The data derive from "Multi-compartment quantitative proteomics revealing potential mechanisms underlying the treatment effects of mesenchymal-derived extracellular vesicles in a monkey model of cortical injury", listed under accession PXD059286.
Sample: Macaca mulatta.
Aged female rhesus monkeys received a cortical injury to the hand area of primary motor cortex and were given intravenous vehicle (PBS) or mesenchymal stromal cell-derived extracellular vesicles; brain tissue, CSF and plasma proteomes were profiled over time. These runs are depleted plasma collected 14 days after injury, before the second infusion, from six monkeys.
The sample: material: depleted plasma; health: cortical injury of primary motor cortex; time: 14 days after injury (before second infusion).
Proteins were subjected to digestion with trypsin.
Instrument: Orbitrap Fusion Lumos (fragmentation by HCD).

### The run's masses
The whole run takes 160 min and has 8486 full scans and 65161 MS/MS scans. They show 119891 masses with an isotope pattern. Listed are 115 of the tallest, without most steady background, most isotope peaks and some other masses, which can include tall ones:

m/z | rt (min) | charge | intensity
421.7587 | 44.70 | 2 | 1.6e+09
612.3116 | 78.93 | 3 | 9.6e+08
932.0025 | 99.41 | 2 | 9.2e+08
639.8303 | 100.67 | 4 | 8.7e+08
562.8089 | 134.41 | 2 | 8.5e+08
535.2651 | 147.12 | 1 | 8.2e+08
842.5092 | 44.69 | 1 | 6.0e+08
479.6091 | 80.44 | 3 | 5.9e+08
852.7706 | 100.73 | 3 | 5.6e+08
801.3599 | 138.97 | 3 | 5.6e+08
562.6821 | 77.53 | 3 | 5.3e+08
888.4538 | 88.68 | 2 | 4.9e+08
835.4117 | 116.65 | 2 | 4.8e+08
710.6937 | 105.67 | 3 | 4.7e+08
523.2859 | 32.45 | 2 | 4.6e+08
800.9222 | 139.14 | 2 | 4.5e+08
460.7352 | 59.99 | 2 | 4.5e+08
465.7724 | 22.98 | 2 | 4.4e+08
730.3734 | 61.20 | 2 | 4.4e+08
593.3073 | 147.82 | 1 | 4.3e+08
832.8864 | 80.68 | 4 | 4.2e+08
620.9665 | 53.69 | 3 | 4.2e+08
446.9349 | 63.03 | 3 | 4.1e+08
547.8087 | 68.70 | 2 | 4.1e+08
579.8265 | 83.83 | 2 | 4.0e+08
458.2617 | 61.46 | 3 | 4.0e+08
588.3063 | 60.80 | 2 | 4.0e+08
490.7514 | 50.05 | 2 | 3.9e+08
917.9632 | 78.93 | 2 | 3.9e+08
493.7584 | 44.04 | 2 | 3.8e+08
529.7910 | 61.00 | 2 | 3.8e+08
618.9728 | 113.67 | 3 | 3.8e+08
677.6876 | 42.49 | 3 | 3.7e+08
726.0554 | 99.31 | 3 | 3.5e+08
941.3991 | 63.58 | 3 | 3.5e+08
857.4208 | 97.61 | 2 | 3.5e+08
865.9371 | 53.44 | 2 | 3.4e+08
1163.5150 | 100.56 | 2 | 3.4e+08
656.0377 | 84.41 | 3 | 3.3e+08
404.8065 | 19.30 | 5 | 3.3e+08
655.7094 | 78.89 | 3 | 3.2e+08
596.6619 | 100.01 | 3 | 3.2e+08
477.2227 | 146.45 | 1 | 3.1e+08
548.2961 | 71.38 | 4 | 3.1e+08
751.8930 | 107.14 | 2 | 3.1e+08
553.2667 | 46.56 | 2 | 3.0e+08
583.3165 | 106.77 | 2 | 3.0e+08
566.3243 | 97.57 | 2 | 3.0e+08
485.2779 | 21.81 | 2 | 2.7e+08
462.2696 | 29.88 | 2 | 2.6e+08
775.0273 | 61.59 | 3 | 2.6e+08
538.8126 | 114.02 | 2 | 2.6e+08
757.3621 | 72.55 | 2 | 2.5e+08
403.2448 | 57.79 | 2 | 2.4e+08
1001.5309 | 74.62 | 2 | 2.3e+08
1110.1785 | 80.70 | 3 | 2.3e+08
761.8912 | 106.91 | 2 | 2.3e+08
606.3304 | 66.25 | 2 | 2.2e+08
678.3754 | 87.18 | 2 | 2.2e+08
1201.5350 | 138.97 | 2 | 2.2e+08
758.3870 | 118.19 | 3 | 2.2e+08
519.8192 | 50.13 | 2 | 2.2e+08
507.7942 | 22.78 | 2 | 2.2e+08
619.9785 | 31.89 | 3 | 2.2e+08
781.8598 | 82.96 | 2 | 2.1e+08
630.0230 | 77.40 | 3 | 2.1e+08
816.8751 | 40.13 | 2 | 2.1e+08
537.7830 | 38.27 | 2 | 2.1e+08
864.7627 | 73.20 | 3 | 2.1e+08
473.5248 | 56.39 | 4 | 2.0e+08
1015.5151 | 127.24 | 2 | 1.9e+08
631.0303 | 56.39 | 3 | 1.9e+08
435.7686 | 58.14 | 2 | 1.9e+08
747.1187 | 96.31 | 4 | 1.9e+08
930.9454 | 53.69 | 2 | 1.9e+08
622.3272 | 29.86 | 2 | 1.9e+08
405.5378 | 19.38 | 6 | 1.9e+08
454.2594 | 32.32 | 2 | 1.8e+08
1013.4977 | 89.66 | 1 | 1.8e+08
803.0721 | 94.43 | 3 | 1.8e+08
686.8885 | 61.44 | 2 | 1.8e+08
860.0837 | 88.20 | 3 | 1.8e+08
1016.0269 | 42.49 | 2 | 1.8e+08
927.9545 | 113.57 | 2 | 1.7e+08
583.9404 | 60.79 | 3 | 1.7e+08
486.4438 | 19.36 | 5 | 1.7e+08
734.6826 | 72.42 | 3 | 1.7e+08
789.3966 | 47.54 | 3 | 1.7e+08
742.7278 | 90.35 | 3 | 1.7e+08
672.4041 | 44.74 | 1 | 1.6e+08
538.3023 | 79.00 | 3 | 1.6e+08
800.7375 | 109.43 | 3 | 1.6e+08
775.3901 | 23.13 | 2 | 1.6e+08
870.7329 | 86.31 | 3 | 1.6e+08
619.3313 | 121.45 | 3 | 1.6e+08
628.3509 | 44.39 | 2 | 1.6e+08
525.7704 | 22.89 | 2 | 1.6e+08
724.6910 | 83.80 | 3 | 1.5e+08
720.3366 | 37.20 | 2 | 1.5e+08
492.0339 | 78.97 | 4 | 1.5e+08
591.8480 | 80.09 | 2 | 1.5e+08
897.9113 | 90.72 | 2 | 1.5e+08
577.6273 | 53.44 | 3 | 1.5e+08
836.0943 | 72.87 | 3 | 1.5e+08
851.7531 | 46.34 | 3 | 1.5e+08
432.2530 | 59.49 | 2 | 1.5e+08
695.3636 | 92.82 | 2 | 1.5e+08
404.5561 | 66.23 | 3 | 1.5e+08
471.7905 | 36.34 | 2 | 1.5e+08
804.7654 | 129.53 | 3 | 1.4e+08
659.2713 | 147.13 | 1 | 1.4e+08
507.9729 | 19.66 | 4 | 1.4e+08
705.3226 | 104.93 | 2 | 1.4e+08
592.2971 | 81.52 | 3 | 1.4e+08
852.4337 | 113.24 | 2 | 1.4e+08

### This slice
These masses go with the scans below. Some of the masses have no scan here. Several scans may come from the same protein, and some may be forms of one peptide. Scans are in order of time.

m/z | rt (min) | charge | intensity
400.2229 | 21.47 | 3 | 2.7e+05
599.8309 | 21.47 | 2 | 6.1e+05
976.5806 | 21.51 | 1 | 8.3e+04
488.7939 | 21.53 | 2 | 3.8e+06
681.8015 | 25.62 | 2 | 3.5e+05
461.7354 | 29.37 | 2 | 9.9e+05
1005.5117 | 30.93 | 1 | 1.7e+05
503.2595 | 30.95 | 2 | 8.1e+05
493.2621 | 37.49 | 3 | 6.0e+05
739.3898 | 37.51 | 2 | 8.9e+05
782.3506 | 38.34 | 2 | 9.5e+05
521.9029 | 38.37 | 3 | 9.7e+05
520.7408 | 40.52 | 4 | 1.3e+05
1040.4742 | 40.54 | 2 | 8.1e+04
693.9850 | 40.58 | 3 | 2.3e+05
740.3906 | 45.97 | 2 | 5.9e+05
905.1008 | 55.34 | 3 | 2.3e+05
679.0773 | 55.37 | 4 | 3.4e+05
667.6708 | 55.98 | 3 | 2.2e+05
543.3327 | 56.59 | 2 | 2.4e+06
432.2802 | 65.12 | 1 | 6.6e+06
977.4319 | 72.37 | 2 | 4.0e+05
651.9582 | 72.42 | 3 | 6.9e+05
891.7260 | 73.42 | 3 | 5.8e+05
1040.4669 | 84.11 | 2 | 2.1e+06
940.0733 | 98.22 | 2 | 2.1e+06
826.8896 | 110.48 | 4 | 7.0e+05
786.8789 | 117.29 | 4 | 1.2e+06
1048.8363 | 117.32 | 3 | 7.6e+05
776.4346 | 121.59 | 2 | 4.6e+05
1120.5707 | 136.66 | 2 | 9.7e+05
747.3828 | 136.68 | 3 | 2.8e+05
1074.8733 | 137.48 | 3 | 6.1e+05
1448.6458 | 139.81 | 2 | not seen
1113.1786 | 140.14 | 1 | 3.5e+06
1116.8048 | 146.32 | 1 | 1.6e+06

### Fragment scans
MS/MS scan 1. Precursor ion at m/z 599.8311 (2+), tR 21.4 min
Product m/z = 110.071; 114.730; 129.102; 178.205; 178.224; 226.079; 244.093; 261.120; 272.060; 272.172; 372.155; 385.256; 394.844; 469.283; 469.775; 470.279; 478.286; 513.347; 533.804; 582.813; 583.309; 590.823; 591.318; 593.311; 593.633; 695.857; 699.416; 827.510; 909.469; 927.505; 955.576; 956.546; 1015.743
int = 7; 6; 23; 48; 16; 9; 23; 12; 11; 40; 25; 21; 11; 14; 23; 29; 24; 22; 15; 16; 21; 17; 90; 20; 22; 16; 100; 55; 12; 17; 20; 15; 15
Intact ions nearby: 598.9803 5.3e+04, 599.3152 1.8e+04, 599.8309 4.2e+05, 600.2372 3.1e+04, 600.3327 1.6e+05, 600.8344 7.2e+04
Best candidate: NEQKGEKIPR, probability 99%
Labelled peaks: 226.079 b2-H2O, 244.093 b2, 272.172 y2, 372.155 b3, 385.256 y3, 469.283 y8-H2O²⁺, 469.775 y8-NH3²⁺, 478.286 y8²⁺, 513.347 y4, 533.804 y9-H2O²⁺, 590.823 precursor-H2O²⁺, 591.318 precursor-NH3²⁺, 699.416 y6, 827.510 y7, 909.469 b8-H2O, 927.505 b8, 955.576 y8

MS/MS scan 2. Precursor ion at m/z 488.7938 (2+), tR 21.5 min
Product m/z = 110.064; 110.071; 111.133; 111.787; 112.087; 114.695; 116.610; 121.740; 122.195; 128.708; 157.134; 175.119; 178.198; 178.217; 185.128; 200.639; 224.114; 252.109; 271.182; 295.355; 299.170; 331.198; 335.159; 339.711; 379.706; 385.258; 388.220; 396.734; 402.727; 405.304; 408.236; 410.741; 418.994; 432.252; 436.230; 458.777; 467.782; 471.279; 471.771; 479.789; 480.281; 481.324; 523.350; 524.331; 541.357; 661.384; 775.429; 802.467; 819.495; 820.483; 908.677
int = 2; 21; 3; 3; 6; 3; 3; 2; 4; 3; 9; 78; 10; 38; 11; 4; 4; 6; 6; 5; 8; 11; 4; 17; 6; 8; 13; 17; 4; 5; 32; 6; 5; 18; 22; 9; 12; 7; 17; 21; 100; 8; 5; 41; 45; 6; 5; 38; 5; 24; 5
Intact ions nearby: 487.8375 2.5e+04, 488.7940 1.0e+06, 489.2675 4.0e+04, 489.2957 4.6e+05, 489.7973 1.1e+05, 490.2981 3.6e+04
Best candidate: LANHPIRR, probability 98%
Labelled peaks: 110.071 H immonium, 112.087 R-NH3 immonium, 157.134 a2, 175.119 y1, 185.128 b2, 224.114 internal NH-CO, 252.109 internal NH, 271.182 y4²⁺, 299.170 b3, 331.198 y5-NH3²⁺, 339.711 y5²⁺, 388.220 y6-NH3²⁺, 396.734 y6²⁺, 408.236 a4, 432.252 y7²⁺, 436.230 b4, 479.789 precursor-H2O²⁺, 480.281 precursor-NH3²⁺, 524.331 y4-NH3, 541.357 y4, 661.384 y5-NH3, 775.429 y6-NH3, 802.467 b7

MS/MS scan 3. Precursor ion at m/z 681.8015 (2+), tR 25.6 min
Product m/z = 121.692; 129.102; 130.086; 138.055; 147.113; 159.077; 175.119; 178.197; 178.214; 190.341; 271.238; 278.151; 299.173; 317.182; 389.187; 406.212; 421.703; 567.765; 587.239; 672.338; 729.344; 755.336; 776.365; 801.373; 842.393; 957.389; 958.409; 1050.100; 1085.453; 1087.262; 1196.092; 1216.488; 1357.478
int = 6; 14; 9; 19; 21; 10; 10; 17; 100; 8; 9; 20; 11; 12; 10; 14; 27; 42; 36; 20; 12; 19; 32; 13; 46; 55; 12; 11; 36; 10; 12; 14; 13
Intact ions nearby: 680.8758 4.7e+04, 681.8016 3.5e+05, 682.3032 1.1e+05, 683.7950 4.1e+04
Best candidate: [Acetyl]-ADSRDPASDQMK, probability 99%
Labelled peaks: 129.102 y1-H2O, 130.086 y1-NH3, 147.113 y1, 159.077 internal AS, 278.151 y2, 389.187 y3-NH3, 406.212 y3, 567.765 y10²⁺, 587.239 b5, 755.336 b7, 776.365 y7, 957.389 b9, 1085.453 b10, 1216.488 b11

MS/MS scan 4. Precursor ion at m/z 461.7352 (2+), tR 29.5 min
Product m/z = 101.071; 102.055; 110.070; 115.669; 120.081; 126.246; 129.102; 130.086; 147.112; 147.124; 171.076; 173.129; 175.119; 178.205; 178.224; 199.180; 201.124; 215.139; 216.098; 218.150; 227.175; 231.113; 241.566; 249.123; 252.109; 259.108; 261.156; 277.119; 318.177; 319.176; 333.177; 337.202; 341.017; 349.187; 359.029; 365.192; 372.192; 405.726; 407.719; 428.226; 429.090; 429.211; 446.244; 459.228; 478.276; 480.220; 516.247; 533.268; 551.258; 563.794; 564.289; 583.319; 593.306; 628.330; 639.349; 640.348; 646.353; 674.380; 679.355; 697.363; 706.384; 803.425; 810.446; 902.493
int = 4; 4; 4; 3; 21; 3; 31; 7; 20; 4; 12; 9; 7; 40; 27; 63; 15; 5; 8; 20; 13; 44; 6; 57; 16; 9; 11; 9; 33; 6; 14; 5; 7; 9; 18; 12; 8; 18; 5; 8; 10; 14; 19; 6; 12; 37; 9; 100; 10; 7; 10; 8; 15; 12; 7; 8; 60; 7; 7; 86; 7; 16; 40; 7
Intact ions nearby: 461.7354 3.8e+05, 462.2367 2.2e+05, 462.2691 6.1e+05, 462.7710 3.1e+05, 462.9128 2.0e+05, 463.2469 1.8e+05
Best candidate: EFLSQGNK, probability 99%
Labelled peaks: 101.071 Q immonium, 102.055 a1, 120.081 F immonium, 129.102 y1-H2O, 130.086 y1-NH3, 147.112 y1, 249.123 a2, 259.108 b2-H2O, 261.156 y2, 277.119 b2, 318.177 y3, 372.192 b3-H2O, 428.226 y4-H2O, 429.211 y4-NH3, 459.228 b4-H2O, 516.247 y5-NH3, 533.268 y5, 646.353 y6
Probable co-eluting peptide: ILGGHLDAK, charge 2, m/z 462.27; its peaks: 218.150 y2, 227.175 b2, 333.177 y3, 478.276 b5, 583.319 y5, 697.363 y7, 706.384 b7, 810.446 y8

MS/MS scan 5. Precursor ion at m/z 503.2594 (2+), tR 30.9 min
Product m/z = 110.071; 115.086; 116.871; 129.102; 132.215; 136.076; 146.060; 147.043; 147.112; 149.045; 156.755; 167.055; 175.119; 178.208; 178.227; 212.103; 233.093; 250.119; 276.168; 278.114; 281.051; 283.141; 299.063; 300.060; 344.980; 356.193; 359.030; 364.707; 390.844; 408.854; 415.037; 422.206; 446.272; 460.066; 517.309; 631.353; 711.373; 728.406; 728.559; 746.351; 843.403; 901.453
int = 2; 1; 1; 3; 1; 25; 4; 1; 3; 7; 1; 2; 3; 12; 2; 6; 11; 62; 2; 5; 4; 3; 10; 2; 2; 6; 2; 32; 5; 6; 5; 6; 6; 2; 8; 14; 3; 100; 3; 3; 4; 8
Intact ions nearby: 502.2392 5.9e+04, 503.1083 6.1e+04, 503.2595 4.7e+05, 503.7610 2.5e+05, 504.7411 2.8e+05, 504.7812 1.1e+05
Best candidate: NYPNAGLTR, probability 99%
Labelled peaks: 136.076 Y immonium, 175.119 y1, 212.103 internal PN, 250.119 a2, 276.168 y2, 278.114 b2, 283.141 internal PNA, 356.193 y7-NH3²⁺, 364.707 y7²⁺, 446.272 y4, 517.309 y5, 631.353 y6, 711.373 y7-NH3, 728.406 y7

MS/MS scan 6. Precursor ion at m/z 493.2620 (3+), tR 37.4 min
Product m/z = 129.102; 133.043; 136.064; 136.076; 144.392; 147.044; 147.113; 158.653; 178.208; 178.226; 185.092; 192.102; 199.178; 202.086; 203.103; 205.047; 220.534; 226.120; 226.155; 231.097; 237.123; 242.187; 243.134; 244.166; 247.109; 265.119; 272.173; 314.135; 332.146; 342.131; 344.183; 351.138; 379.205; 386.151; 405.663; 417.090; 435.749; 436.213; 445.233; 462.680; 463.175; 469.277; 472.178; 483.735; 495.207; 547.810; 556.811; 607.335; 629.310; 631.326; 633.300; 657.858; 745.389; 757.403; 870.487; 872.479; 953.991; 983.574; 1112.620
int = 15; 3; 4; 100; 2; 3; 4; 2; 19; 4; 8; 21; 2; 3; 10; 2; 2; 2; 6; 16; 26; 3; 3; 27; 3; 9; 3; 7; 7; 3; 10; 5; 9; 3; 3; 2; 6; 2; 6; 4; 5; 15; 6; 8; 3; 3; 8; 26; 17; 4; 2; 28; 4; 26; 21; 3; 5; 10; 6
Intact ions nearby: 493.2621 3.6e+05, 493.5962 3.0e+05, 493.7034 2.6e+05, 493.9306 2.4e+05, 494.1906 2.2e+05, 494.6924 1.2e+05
Best candidate: YTTEIIKC[Carbamidomethyl]PQPK, probability 99%
Labelled peaks: 129.102 y1-H2O, 133.043 C(cam) immonium, 136.076 Y immonium, 147.113 y1, 185.092 internal TT-H2O, 203.103 internal TT, 226.120 internal PQ, 226.155 y2-H2O, 231.097 internal TE, 237.123 a2, 242.187 internal IK, 243.134 internal EI, 244.166 y2, 247.109 b2-H2O, 265.119 b2, 314.135 internal TTE-H2O, 332.146 internal TTE, 344.183 internal TEI, 379.205 y6²⁺, 386.151 internal C[Carbamidomethyl]PQ, 435.749 y7²⁺, 445.233 internal TTEI, 469.277 y4, 495.207 b4, 547.810 y9-H2O²⁺, 556.811 y9²⁺, 607.335 y10²⁺, 629.310 y5, 657.858 y11²⁺, 757.403 y6, 870.487 y7, 983.574 y8, 1112.620 y9

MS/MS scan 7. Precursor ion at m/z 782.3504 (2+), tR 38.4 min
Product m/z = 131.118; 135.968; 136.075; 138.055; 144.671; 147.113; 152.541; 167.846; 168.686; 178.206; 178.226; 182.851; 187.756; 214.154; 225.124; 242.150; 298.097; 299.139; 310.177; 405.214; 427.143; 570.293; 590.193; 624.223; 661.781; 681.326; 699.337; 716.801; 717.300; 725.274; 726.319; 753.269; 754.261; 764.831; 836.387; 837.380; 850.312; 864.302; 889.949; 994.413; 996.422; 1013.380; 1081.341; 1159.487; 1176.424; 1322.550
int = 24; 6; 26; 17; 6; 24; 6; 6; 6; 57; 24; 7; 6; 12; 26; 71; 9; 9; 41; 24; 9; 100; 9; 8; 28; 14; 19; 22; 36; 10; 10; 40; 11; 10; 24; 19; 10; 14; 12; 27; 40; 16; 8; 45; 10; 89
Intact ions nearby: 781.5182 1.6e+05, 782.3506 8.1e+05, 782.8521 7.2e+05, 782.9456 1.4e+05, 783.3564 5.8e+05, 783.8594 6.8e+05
Best candidate: IQYYC[Carbamidomethyl]HEPYYK, probability 99%
Labelled peaks: 136.075 Y immonium, 147.113 y1, 214.154 a2, 225.124 b2-NH3, 242.150 b2, 298.097 internal C[Carbamidomethyl]H, 310.177 y2, 405.214 b3, 427.143 internal C[Carbamidomethyl]HE, 570.293 y4, 624.223 internal YYC[Carbamidomethyl]H, 661.781 y9²⁺, 681.326 y5-H2O, 699.337 y5, 716.801 y10-H2O²⁺, 717.300 y10-NH3²⁺, 836.387 y6, 994.413 b7, 996.422 y7, 1159.487 y8, 1322.550 y9

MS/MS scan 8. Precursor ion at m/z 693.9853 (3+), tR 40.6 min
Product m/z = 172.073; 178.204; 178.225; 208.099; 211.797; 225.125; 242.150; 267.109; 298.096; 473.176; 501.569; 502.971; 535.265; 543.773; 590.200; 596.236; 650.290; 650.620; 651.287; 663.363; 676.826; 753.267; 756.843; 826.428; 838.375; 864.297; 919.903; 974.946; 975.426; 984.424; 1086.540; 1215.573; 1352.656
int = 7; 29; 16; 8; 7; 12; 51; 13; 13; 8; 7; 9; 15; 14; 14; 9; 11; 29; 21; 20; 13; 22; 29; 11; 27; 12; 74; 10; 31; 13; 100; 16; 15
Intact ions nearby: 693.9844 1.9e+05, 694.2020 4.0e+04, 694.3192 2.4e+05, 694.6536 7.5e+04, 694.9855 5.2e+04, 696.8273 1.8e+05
Compared with scan 7, this peptide measures about 516.25 Da heavier. The peaks in common include that scan's b2. Moved by the same mass: scan 7's y1 to 663.363 (y5 here), y2 to 826.428 (y6 here), y4 to 1086.540 (y8 here), y5 to 1215.573 (y9 here), y6 to 1352.656 (y10 here).
Best candidate: IQYYC[Carbamidomethyl]HEPYYKMQTR, probability 99%
Labelled peaks: 225.125 b2-NH3, 242.150 b2, 267.109 internal HE, 298.096 internal C[Carbamidomethyl]H, 535.265 y4, 543.773 y8²⁺, 590.200 internal YC[Carbamidomethyl]HE, 663.363 y5, 676.826 y10²⁺, 756.843 y11²⁺, 826.428 y6, 838.375 y12²⁺, 919.903 y13²⁺, 975.426 y14-NH3²⁺, 1086.540 y8, 1215.573 y9, 1352.656 y10

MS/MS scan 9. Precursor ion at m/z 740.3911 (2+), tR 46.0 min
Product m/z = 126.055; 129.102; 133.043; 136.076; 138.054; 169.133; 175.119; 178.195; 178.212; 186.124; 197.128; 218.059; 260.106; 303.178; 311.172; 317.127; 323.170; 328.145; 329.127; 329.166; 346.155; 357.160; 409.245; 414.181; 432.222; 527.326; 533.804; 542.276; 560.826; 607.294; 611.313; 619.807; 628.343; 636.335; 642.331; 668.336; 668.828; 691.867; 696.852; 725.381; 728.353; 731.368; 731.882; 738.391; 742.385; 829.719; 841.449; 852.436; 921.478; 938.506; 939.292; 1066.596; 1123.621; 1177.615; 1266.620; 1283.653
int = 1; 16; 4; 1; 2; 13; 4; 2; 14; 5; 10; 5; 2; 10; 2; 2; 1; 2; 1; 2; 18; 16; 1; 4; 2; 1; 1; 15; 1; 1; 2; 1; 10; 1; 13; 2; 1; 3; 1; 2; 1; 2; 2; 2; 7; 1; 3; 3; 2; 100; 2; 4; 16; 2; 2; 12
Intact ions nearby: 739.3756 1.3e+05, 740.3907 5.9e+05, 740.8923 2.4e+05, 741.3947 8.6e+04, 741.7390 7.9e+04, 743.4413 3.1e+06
Best candidate: PVC[Carbamidomethyl]GKPVNPVEQR, probability 99%
Labelled peaks: 133.043 C(cam) immonium, 169.133 a2, 175.119 y1, 186.124 internal GK, 197.128 b2, 218.059 internal C[Carbamidomethyl]G, 260.106 internal VC[Carbamidomethyl], 303.178 y2, 311.172 internal PVN, 317.127 internal VC[Carbamidomethyl]G, 329.166 a3, 346.155 internal C[Carbamidomethyl]GK, 357.160 b3, 414.181 b4, 432.222 y3, 533.804 y9²⁺, 542.276 b5, 611.313 y5-NH3, 628.343 y5, 636.335 internal PVNPVE, 642.331 y11²⁺, 691.867 y12²⁺, 731.882 precursor-NH3²⁺, 738.391 b7, 742.385 y6, 841.449 y7, 852.436 b8, 921.478 y8-NH3, 938.506 y8, 1066.596 y9, 1123.621 y10, 1177.615 b11, 1266.620 y11-NH3, 1283.653 y11

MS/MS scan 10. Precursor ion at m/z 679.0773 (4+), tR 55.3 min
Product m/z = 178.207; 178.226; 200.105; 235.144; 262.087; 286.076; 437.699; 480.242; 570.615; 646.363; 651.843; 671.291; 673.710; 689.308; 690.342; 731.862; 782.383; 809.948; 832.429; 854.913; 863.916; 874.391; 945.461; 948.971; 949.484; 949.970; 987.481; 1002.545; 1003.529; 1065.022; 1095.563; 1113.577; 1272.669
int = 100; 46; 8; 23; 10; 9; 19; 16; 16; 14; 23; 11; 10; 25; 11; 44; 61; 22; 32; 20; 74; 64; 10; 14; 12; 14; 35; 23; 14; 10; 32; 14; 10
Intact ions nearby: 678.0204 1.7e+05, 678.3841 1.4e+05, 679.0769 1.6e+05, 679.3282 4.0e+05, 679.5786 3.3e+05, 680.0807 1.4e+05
Best candidate: AGSKESEQGLYTC[Carbamidomethyl]TAQGIWKNEQK, probability 90%
Labelled peaks: 200.105 internal AQ, 262.087 internal TC[Carbamidomethyl], 437.699 b9²⁺, 646.363 y5, 651.843 y11²⁺, 671.291 b7-H2O, 689.308 b7, 731.862 y12²⁺, 782.383 y13²⁺, 832.429 y6, 854.913 y14-H2O²⁺, 863.916 y14²⁺, 874.391 b9, 948.971 y16²⁺, 987.481 b10, 1002.545 y8, 1113.577 y9-NH3

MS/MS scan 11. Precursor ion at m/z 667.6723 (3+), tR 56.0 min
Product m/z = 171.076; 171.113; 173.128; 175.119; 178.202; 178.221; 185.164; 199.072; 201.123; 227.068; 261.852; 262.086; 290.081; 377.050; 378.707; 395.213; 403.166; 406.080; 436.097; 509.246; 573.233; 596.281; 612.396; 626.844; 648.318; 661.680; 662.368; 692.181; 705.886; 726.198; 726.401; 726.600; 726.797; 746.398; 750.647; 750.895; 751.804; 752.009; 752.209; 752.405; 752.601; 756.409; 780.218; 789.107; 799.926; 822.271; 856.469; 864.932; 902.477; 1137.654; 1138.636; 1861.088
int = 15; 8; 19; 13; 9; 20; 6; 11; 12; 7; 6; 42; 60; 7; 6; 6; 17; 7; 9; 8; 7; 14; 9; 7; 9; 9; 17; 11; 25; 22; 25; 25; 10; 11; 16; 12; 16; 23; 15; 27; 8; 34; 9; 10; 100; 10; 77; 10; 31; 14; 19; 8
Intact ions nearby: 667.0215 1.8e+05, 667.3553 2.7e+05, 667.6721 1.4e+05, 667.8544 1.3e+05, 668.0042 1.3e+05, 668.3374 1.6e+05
Best candidate: C[Carbamidomethyl]ELSTSAVQC[Carbamidomethyl]PRPQVLR, probability 90%
Labelled peaks: 171.113 internal AV, 173.128 internal LS-CO, 175.119 y1, 201.123 internal LS, 262.086 a2, 290.081 b2, 403.166 b3, 573.233 b5-H2O, 662.368 y11²⁺, 705.886 y12²⁺, 756.409 y13²⁺, 799.926 y14²⁺, 856.469 y15²⁺

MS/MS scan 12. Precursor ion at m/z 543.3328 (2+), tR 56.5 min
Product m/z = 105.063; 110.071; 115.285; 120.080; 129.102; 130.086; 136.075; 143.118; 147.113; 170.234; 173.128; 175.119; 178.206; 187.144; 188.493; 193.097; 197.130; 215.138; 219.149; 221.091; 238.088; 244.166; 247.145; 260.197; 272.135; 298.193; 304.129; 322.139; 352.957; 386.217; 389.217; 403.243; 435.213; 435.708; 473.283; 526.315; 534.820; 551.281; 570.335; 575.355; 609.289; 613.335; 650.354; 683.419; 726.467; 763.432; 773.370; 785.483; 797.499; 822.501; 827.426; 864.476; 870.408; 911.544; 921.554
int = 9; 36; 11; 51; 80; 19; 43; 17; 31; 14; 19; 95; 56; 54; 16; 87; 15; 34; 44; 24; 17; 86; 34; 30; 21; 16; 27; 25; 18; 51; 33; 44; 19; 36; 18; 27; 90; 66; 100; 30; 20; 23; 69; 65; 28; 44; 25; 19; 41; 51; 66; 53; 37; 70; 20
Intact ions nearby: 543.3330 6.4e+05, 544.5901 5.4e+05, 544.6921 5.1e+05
Best candidate: FVRLPIANR, probability 99%
Labelled peaks: 120.080 F immonium, 175.119 y1, 219.149 a2, 247.145 b2, 272.135 y2-NH3, 298.193 b5-H2O²⁺, 386.217 b3-NH3, 403.243 b3, 473.283 y4, 534.820 precursor-NH3²⁺, 570.335 y5, 683.419 y6, 726.467 b6, 797.499 b7, 822.501 y7-NH3, 911.544 b8, 921.554 y8-NH3

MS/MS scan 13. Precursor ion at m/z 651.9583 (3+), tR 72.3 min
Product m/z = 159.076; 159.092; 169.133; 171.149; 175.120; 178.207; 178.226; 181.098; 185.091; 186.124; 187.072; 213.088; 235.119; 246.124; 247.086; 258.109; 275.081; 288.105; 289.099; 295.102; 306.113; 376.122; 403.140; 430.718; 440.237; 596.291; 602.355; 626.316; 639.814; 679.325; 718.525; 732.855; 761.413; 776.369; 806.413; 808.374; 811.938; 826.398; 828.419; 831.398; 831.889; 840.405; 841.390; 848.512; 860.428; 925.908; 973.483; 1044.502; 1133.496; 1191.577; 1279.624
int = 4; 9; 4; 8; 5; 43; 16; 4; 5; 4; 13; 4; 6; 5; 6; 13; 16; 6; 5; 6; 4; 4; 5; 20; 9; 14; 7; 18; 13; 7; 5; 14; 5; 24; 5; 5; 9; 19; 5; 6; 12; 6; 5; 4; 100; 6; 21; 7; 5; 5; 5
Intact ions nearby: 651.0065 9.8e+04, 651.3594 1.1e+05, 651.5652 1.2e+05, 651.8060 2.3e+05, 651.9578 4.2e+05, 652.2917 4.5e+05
Best candidate: NC[Carbamidomethyl]QSWSSMIPHWHQR, probability 99%
Labelled peaks: 159.092 W immonium, 175.120 y1, 235.119 internal PH, 247.086 a2, 275.081 b2, 289.099 internal C[Carbamidomethyl]Q, 306.113 internal SSM, 403.140 b3, 430.718 y6²⁺, 440.237 y3, 596.291 y9²⁺, 626.316 y4, 639.814 y10²⁺, 732.855 y11²⁺, 776.369 y12²⁺, 831.398 y13-H2O²⁺, 831.889 y13-NH3²⁺, 840.405 y13²⁺, 860.428 y6, 1191.577 y9

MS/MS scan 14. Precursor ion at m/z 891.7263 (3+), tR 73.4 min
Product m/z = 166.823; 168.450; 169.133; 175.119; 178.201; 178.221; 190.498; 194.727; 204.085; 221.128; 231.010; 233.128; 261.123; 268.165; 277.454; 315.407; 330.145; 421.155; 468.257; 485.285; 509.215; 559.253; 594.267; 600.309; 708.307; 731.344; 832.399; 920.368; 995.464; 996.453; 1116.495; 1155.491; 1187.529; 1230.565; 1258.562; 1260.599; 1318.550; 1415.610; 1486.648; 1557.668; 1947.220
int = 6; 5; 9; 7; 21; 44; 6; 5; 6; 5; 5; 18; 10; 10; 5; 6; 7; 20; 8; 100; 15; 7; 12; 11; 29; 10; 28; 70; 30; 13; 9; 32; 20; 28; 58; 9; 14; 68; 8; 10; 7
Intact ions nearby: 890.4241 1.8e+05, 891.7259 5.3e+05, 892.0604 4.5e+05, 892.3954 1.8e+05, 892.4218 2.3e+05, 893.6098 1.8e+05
Best candidate: NYC[Carbamidomethyl]RNPDPVAAPYC[Carbamidomethyl]YTMDPNVR, probability 99%
Labelled peaks: 175.119 y1, 233.128 internal PY-CO, 261.123 internal PY, 268.165 internal PVA, 421.155 internal PYC[Carbamidomethyl], 468.257 y4-NH3, 485.285 y4, 509.215 b8²⁺, 594.267 b10²⁺, 600.309 y5, 708.307 y11²⁺, 731.344 y6, 832.399 y7, 920.368 b7, 995.464 y8, 1116.495 b9, 1155.491 y9, 1187.529 b10, 1230.565 a11, 1258.562 b11, 1318.550 y10, 1415.610 y11, 1486.648 y12, 1557.668 y13

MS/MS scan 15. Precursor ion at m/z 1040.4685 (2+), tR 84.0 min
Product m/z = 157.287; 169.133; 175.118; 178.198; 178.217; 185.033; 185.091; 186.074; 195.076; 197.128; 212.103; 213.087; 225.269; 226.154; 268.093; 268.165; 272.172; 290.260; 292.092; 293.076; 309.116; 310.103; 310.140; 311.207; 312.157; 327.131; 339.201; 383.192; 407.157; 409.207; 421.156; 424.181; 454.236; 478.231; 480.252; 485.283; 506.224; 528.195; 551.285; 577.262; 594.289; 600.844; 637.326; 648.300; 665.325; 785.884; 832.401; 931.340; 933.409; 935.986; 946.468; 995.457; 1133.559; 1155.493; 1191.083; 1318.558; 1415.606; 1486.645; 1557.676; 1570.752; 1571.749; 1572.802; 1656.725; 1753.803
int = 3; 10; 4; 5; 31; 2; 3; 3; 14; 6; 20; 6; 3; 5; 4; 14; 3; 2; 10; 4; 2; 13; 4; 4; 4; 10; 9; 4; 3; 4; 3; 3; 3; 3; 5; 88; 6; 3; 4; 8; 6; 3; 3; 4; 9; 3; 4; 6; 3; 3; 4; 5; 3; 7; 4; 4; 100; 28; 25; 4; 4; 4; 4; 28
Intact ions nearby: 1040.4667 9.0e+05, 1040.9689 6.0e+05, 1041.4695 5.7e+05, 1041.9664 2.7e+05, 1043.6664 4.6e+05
Against scan 14, the neutral mass is about 593.23 Da lighter. The peaks in common include scan 14's y4, y7, y8, y9, y10, y11, y12 and y13. Moved by the same mass: scan 14's b7 to 327.131 (b3 here), b10 to 594.289 (b6 here), b11 to 665.325 (b7 here).
Best candidate: NPDPVAAPYC[Carbamidomethyl]YTMDPNVR, probability 99%
Labelled peaks: 169.133 internal PV-CO, 175.118 y1, 185.091 internal PD-CO, 195.076 b2-NH3, 197.128 internal PV, 212.103 b2, 213.087 internal PD, 268.165 internal PVA, 309.116 b3-H2O, 310.103 b3-NH3, 310.140 internal PDP, 312.157 internal DPV, 327.131 b3, 339.201 internal PVAA, 383.192 internal DPVA, 407.157 b4-NH3, 409.207 internal PDPV, 421.156 internal PYC[Carbamidomethyl], 424.181 b4, 485.283 y4, 506.224 b5-NH3, 551.285 internal PDPVAA, 577.262 b6-NH3, 594.289 b6, 637.326 a7, 648.300 b7-NH3, 665.325 b7, 832.401 y7, 995.457 y8, 1155.493 y9, 1318.558 y10, 1415.606 y11, 1486.645 y12, 1557.676 y13, 1656.725 y14, 1753.803 y15

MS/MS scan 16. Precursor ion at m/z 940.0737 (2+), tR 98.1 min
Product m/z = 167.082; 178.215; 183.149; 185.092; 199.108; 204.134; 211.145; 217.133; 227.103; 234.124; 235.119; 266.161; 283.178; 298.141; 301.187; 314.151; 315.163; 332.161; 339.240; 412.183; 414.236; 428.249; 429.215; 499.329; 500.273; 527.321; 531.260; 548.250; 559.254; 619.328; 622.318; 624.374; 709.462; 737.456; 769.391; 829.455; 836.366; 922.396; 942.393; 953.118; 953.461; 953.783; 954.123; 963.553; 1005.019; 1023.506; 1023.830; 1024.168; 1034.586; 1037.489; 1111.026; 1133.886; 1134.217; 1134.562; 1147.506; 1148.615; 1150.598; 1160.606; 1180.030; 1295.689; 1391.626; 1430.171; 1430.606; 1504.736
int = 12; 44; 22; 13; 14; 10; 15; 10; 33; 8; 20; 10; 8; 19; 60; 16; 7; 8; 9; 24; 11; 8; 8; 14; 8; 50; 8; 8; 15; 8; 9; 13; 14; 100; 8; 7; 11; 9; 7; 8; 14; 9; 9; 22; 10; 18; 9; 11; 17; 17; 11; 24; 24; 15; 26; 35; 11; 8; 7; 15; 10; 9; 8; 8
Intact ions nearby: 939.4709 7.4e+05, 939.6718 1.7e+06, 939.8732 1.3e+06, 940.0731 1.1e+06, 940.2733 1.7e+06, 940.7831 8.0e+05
Best candidate: unidentified

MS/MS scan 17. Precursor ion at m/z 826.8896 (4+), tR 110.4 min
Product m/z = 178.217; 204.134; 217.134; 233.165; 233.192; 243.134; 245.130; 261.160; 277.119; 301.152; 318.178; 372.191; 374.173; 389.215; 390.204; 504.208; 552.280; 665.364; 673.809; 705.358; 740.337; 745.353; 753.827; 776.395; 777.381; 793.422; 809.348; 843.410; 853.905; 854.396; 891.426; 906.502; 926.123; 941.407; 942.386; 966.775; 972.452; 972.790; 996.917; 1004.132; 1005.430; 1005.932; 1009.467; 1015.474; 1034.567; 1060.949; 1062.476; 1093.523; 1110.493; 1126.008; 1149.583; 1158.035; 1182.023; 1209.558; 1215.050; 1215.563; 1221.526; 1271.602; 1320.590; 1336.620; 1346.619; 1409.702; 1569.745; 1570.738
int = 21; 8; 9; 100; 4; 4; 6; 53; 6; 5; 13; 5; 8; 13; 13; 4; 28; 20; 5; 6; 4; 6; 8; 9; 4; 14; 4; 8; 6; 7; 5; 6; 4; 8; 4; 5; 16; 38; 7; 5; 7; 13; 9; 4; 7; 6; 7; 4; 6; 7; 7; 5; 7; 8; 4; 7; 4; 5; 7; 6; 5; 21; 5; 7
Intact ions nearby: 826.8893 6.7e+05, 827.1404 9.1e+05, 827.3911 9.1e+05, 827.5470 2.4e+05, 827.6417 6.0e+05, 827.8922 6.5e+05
Best candidate: FLEPFEIDDHQQVHC[Carbamidomethyl]PYDQLQIYANGK, probability 99%
Labelled peaks: 204.134 y2, 217.134 internal PF-CO, 233.165 a2, 243.134 internal LE, 245.130 internal PF, 261.160 b2, 277.119 internal FE, 301.152 y3-NH3, 318.178 y3, 372.191 b3-H2O, 374.173 internal EPF, 389.215 y4, 390.204 b3, 504.208 internal PYDQ, 552.280 y5, 665.364 y6, 705.358 y12²⁺, 745.353 b6-H2O, 776.395 y7-NH3, 793.422 y7, 853.905 y14²⁺, 906.502 y8, 972.452 y24³⁺, 972.790 b23³⁺, 1015.474 y25³⁺, 1034.567 y9, 1149.583 y10, 1215.050 y20²⁺, 1271.602 y21²⁺, 1320.590 b21²⁺, 1409.702 y12, 1569.745 y13, 1570.738 b26-H2O²⁺

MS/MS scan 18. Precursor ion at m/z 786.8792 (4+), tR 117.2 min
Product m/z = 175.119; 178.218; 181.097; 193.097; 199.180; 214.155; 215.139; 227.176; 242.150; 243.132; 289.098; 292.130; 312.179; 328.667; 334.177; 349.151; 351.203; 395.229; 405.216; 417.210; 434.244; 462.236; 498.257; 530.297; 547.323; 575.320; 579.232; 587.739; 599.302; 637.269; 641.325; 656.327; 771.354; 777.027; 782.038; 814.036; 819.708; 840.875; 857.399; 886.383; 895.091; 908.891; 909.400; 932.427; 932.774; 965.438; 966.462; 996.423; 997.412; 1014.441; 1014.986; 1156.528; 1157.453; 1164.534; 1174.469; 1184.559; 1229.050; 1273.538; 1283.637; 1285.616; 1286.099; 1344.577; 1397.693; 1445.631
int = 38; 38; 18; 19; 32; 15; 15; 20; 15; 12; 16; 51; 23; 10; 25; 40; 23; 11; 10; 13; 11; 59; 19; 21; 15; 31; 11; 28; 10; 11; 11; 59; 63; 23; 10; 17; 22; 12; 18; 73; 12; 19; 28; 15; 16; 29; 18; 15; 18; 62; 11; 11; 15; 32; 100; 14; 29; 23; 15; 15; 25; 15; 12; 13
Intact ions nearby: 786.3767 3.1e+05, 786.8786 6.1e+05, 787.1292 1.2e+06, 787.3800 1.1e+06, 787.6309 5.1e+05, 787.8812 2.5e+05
Best candidate: LGYQLIEGNQVLHSFTAVC[Carbamidomethyl]QDDGTWHR, probability 99%
Labelled peaks: 175.119 y1, 199.180 internal LI-CO, 214.155 internal QL-CO, 215.139 internal IE-CO, 227.176 internal LI, 242.150 internal QL, 243.132 internal IE, 289.098 internal C[Carbamidomethyl]Q, 292.130 internal YQ, 312.179 y2, 328.667 y5²⁺, 334.177 b3, 349.151 internal GYQ, 405.216 internal YQL, 434.244 a4, 462.236 b4, 498.257 y3, 547.323 a5, 575.320 b5, 579.232 y9-NH3²⁺, 587.739 y9²⁺, 599.302 y4, 637.269 y10²⁺, 656.327 y5, 771.354 y6, 819.708 y21³⁺, 857.399 y22³⁺, 886.383 y7, 895.091 y23³⁺, 908.891 y15²⁺, 909.400 y15²⁺ M+1, 965.438 y16²⁺, 996.423 y8-H2O, 997.412 y8-NH3, 1014.441 y8, 1157.453 y9-NH3, 1164.534 y20²⁺, 1174.469 y9, 1229.050 y21²⁺, 1273.538 y10, 1344.577 y11, 1445.631 y12

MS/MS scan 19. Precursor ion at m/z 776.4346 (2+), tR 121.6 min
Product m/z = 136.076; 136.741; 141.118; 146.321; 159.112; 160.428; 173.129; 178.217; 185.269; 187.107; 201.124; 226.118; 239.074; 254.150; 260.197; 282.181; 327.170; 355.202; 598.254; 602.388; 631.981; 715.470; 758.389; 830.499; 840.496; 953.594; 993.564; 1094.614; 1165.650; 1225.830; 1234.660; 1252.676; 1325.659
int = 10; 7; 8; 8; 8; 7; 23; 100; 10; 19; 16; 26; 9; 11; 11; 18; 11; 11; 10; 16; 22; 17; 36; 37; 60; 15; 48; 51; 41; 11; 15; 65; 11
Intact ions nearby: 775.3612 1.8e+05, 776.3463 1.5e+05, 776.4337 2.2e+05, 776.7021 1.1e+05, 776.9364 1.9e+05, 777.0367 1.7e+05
Best candidate: VSISATYDLGATLLK, probability 99%
Labelled peaks: 136.076 Y immonium, 159.112 a2, 173.129 internal SI-CO, 187.107 b2, 201.124 internal SI, 260.197 y2, 282.181 b3-H2O, 602.388 y6, 715.470 y7, 830.499 y8, 993.564 y9, 1094.614 y10, 1165.650 y11, 1234.660 y12-H2O, 1252.676 y12

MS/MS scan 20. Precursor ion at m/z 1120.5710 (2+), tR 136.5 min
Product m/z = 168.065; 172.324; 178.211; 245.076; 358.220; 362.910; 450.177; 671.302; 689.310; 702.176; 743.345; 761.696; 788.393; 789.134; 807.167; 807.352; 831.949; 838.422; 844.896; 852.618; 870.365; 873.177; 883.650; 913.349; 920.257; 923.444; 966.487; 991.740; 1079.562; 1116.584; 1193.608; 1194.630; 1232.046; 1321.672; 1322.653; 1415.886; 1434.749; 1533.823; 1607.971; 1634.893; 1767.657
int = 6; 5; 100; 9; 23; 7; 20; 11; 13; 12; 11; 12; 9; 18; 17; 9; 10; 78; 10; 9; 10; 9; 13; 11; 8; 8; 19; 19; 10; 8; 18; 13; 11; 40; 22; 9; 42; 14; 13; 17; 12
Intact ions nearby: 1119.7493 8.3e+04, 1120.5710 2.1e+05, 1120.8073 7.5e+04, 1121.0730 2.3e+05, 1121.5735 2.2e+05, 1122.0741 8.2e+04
Best candidate: TLDEFTVIQNLQPQYQFR, probability 90%
Labelled peaks: 689.310 b6-H2O, 788.393 b7-H2O, 838.422 y6, 966.487 y7, 1079.562 y8, 1193.608 y9, 1321.672 y10, 1434.749 y11, 1533.823 y12, 1634.893 y13

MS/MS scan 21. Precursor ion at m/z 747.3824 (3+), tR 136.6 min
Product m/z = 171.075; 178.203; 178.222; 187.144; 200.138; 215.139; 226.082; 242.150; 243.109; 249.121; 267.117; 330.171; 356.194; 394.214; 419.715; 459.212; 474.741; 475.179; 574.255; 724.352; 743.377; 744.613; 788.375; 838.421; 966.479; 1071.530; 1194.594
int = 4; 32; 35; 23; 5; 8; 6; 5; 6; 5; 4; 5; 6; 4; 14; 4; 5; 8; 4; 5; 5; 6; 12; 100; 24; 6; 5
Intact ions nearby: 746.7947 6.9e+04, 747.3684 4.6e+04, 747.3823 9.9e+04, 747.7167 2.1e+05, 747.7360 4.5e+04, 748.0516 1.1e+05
Best candidate: TLDEFTVIQNLQPQYQFR, probability 90%
Labelled peaks: 187.144 a2, 215.139 b2, 242.150 internal IQ, 243.109 internal QN, 249.121 internal FT, 356.194 internal IQN, 419.715 y6²⁺, 459.212 b4, 838.421 y6, 966.479 y7

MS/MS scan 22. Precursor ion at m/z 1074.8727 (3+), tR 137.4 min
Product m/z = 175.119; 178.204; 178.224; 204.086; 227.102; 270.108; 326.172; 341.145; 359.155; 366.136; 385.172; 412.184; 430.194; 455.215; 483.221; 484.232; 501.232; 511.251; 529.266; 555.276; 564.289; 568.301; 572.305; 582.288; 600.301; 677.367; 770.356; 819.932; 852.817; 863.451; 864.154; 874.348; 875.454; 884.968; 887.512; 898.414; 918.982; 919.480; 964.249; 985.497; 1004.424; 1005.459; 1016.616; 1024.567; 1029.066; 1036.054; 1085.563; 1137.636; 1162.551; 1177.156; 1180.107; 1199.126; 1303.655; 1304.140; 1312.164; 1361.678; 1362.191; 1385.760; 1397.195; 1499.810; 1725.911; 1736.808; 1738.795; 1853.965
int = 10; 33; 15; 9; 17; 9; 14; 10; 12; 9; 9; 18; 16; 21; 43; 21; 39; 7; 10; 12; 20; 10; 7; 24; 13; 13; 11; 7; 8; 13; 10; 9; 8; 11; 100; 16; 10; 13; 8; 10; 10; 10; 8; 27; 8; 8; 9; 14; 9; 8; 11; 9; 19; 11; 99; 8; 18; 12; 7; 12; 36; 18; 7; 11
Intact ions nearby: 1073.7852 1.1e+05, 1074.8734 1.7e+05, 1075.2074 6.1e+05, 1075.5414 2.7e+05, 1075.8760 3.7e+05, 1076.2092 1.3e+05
Best candidate: GTEAAAVPEVELSDQPENTFLHPIIQFNR, probability 99%
Labelled peaks: 175.119 y1, 227.102 internal PE, 270.108 b3-H2O, 326.172 internal VPE, 341.145 b4-H2O, 359.155 b4, 412.184 b5-H2O, 430.194 b5, 455.215 internal PEVE, 483.221 b6-H2O, 501.232 b6, 564.289 y4, 568.301 internal PEVEL, 572.305 a7, 582.288 b7-H2O, 600.301 b7, 677.367 y5, 863.451 y14²⁺, 887.512 y7, 918.982 y15-NH3²⁺, 919.480 y15-NH3²⁺ M+1, 1024.567 y8, 1137.636 y9, 1199.126 y20²⁺, 1303.655 y22-NH3²⁺, 1312.164 y22²⁺, 1361.678 y23²⁺, 1362.191 y23²⁺ M+1, 1385.760 y11, 1397.195 y24²⁺, 1499.810 y12, 1725.911 y14, 1853.965 y15

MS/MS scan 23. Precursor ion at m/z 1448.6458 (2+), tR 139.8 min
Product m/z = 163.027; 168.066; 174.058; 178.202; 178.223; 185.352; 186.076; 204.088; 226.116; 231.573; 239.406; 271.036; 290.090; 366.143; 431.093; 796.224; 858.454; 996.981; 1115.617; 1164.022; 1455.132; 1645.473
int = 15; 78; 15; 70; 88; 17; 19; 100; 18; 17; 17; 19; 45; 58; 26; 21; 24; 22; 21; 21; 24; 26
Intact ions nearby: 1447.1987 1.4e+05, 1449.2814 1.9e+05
Best candidate: no confident match

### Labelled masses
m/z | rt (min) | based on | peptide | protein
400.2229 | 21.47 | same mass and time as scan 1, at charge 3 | NEQKGEKIPR | C1R
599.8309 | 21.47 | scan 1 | NEQKGEKIPR | C1R
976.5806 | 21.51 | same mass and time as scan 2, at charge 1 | LANHPIRR | C1R
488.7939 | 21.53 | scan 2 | LANHPIRR | C1R
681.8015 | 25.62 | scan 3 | [Acetyl]-ADSRDPASDQMK | Catalase (A0A8J8Y0E8)
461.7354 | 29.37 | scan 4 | EFLSQGNK | C1R
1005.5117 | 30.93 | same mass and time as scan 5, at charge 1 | NYPNAGLTR | LPA
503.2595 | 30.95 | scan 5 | NYPNAGLTR | LPA
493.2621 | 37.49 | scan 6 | YTTEIIKC[Carbamidomethyl]PQPK | C1R
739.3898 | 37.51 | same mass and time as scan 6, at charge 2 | YTTEIIKC[Carbamidomethyl]PQPK | C1R
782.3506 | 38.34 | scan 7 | IQYYC[Carbamidomethyl]HEPYYK | C1R
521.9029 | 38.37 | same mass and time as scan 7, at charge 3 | IQYYC[Carbamidomethyl]HEPYYK | C1R
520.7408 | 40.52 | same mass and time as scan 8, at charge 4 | IQYYC[Carbamidomethyl]HEPYYKMQTR | C1R
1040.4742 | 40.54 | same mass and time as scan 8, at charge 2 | IQYYC[Carbamidomethyl]HEPYYKMQTR | C1R
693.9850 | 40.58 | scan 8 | IQYYC[Carbamidomethyl]HEPYYKMQTR | C1R
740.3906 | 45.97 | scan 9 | PVC[Carbamidomethyl]GKPVNPVEQR | C1R
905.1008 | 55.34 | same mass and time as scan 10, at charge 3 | AGSKESEQGLYTC[Carbamidomethyl]TAQGIWKNEQK | C1R
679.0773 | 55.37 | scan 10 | AGSKESEQGLYTC[Carbamidomethyl]TAQGIWKNEQK | C1R
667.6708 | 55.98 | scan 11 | C[Carbamidomethyl]ELSTSAVQC[Carbamidomethyl]PRPQVLR | Complement receptor type 2 (G7MEP7)
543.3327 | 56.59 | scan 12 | FVRLPIANR | C1R
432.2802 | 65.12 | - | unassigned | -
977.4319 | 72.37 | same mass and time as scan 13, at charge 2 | NC[Carbamidomethyl]QSWSSMIPHWHQR | LPA
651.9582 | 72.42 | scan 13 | NC[Carbamidomethyl]QSWSSMIPHWHQR | LPA
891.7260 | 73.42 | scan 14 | NYC[Carbamidomethyl]RNPDPVAAPYC[Carbamidomethyl]YTMDPNVR | LPA
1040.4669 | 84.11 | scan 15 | NPDPVAAPYC[Carbamidomethyl]YTMDPNVR | LPA
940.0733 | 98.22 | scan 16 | unassigned | -
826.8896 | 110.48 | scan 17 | FLEPFEIDDHQQVHC[Carbamidomethyl]PYDQLQIYANGK | C1R
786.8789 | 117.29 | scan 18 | LGYQLIEGNQVLHSFTAVC[Carbamidomethyl]QDDGTWHR | C1R
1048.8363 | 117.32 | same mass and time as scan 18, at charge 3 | LGYQLIEGNQVLHSFTAVC[Carbamidomethyl]QDDGTWHR | C1R
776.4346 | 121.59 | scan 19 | VSISATYDLGATLLK | SERPINA7
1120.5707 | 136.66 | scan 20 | TLDEFTVIQNLQPQYQFR | C1R
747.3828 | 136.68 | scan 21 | TLDEFTVIQNLQPQYQFR | C1R
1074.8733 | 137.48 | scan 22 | GTEAAAVPEVELSDQPENTFLHPIIQFNR | SERPINA7
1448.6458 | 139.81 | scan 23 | unassigned | -
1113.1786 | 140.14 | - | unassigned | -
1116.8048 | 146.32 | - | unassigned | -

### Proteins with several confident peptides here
- Scans 1, 2, 4, 6, 7, 8, 9, 10, 12, 17, 18, 20 and 21: 12 peptides of Complement C1r subcomponent (C1R, F7DNJ5). These scans cover residues 107-114, 239-265, 305-334, 343-369, 405-449, 452-464, 535-542 and 612-620 of its 708 residues.
- Scans 5, 13, 14 and 15: 4 peptides of Apolipoprotein(a) (LPA, P14417). These scans cover residues 97-118, 544-552 and 974-988 of its 1420 residues.
- Scans 19 and 22: 2 peptides of Alpha-1-antitrypsin (SERPINA7, F7DIN9). These scans cover residues 308-322 and 361-389 of its 415 residues.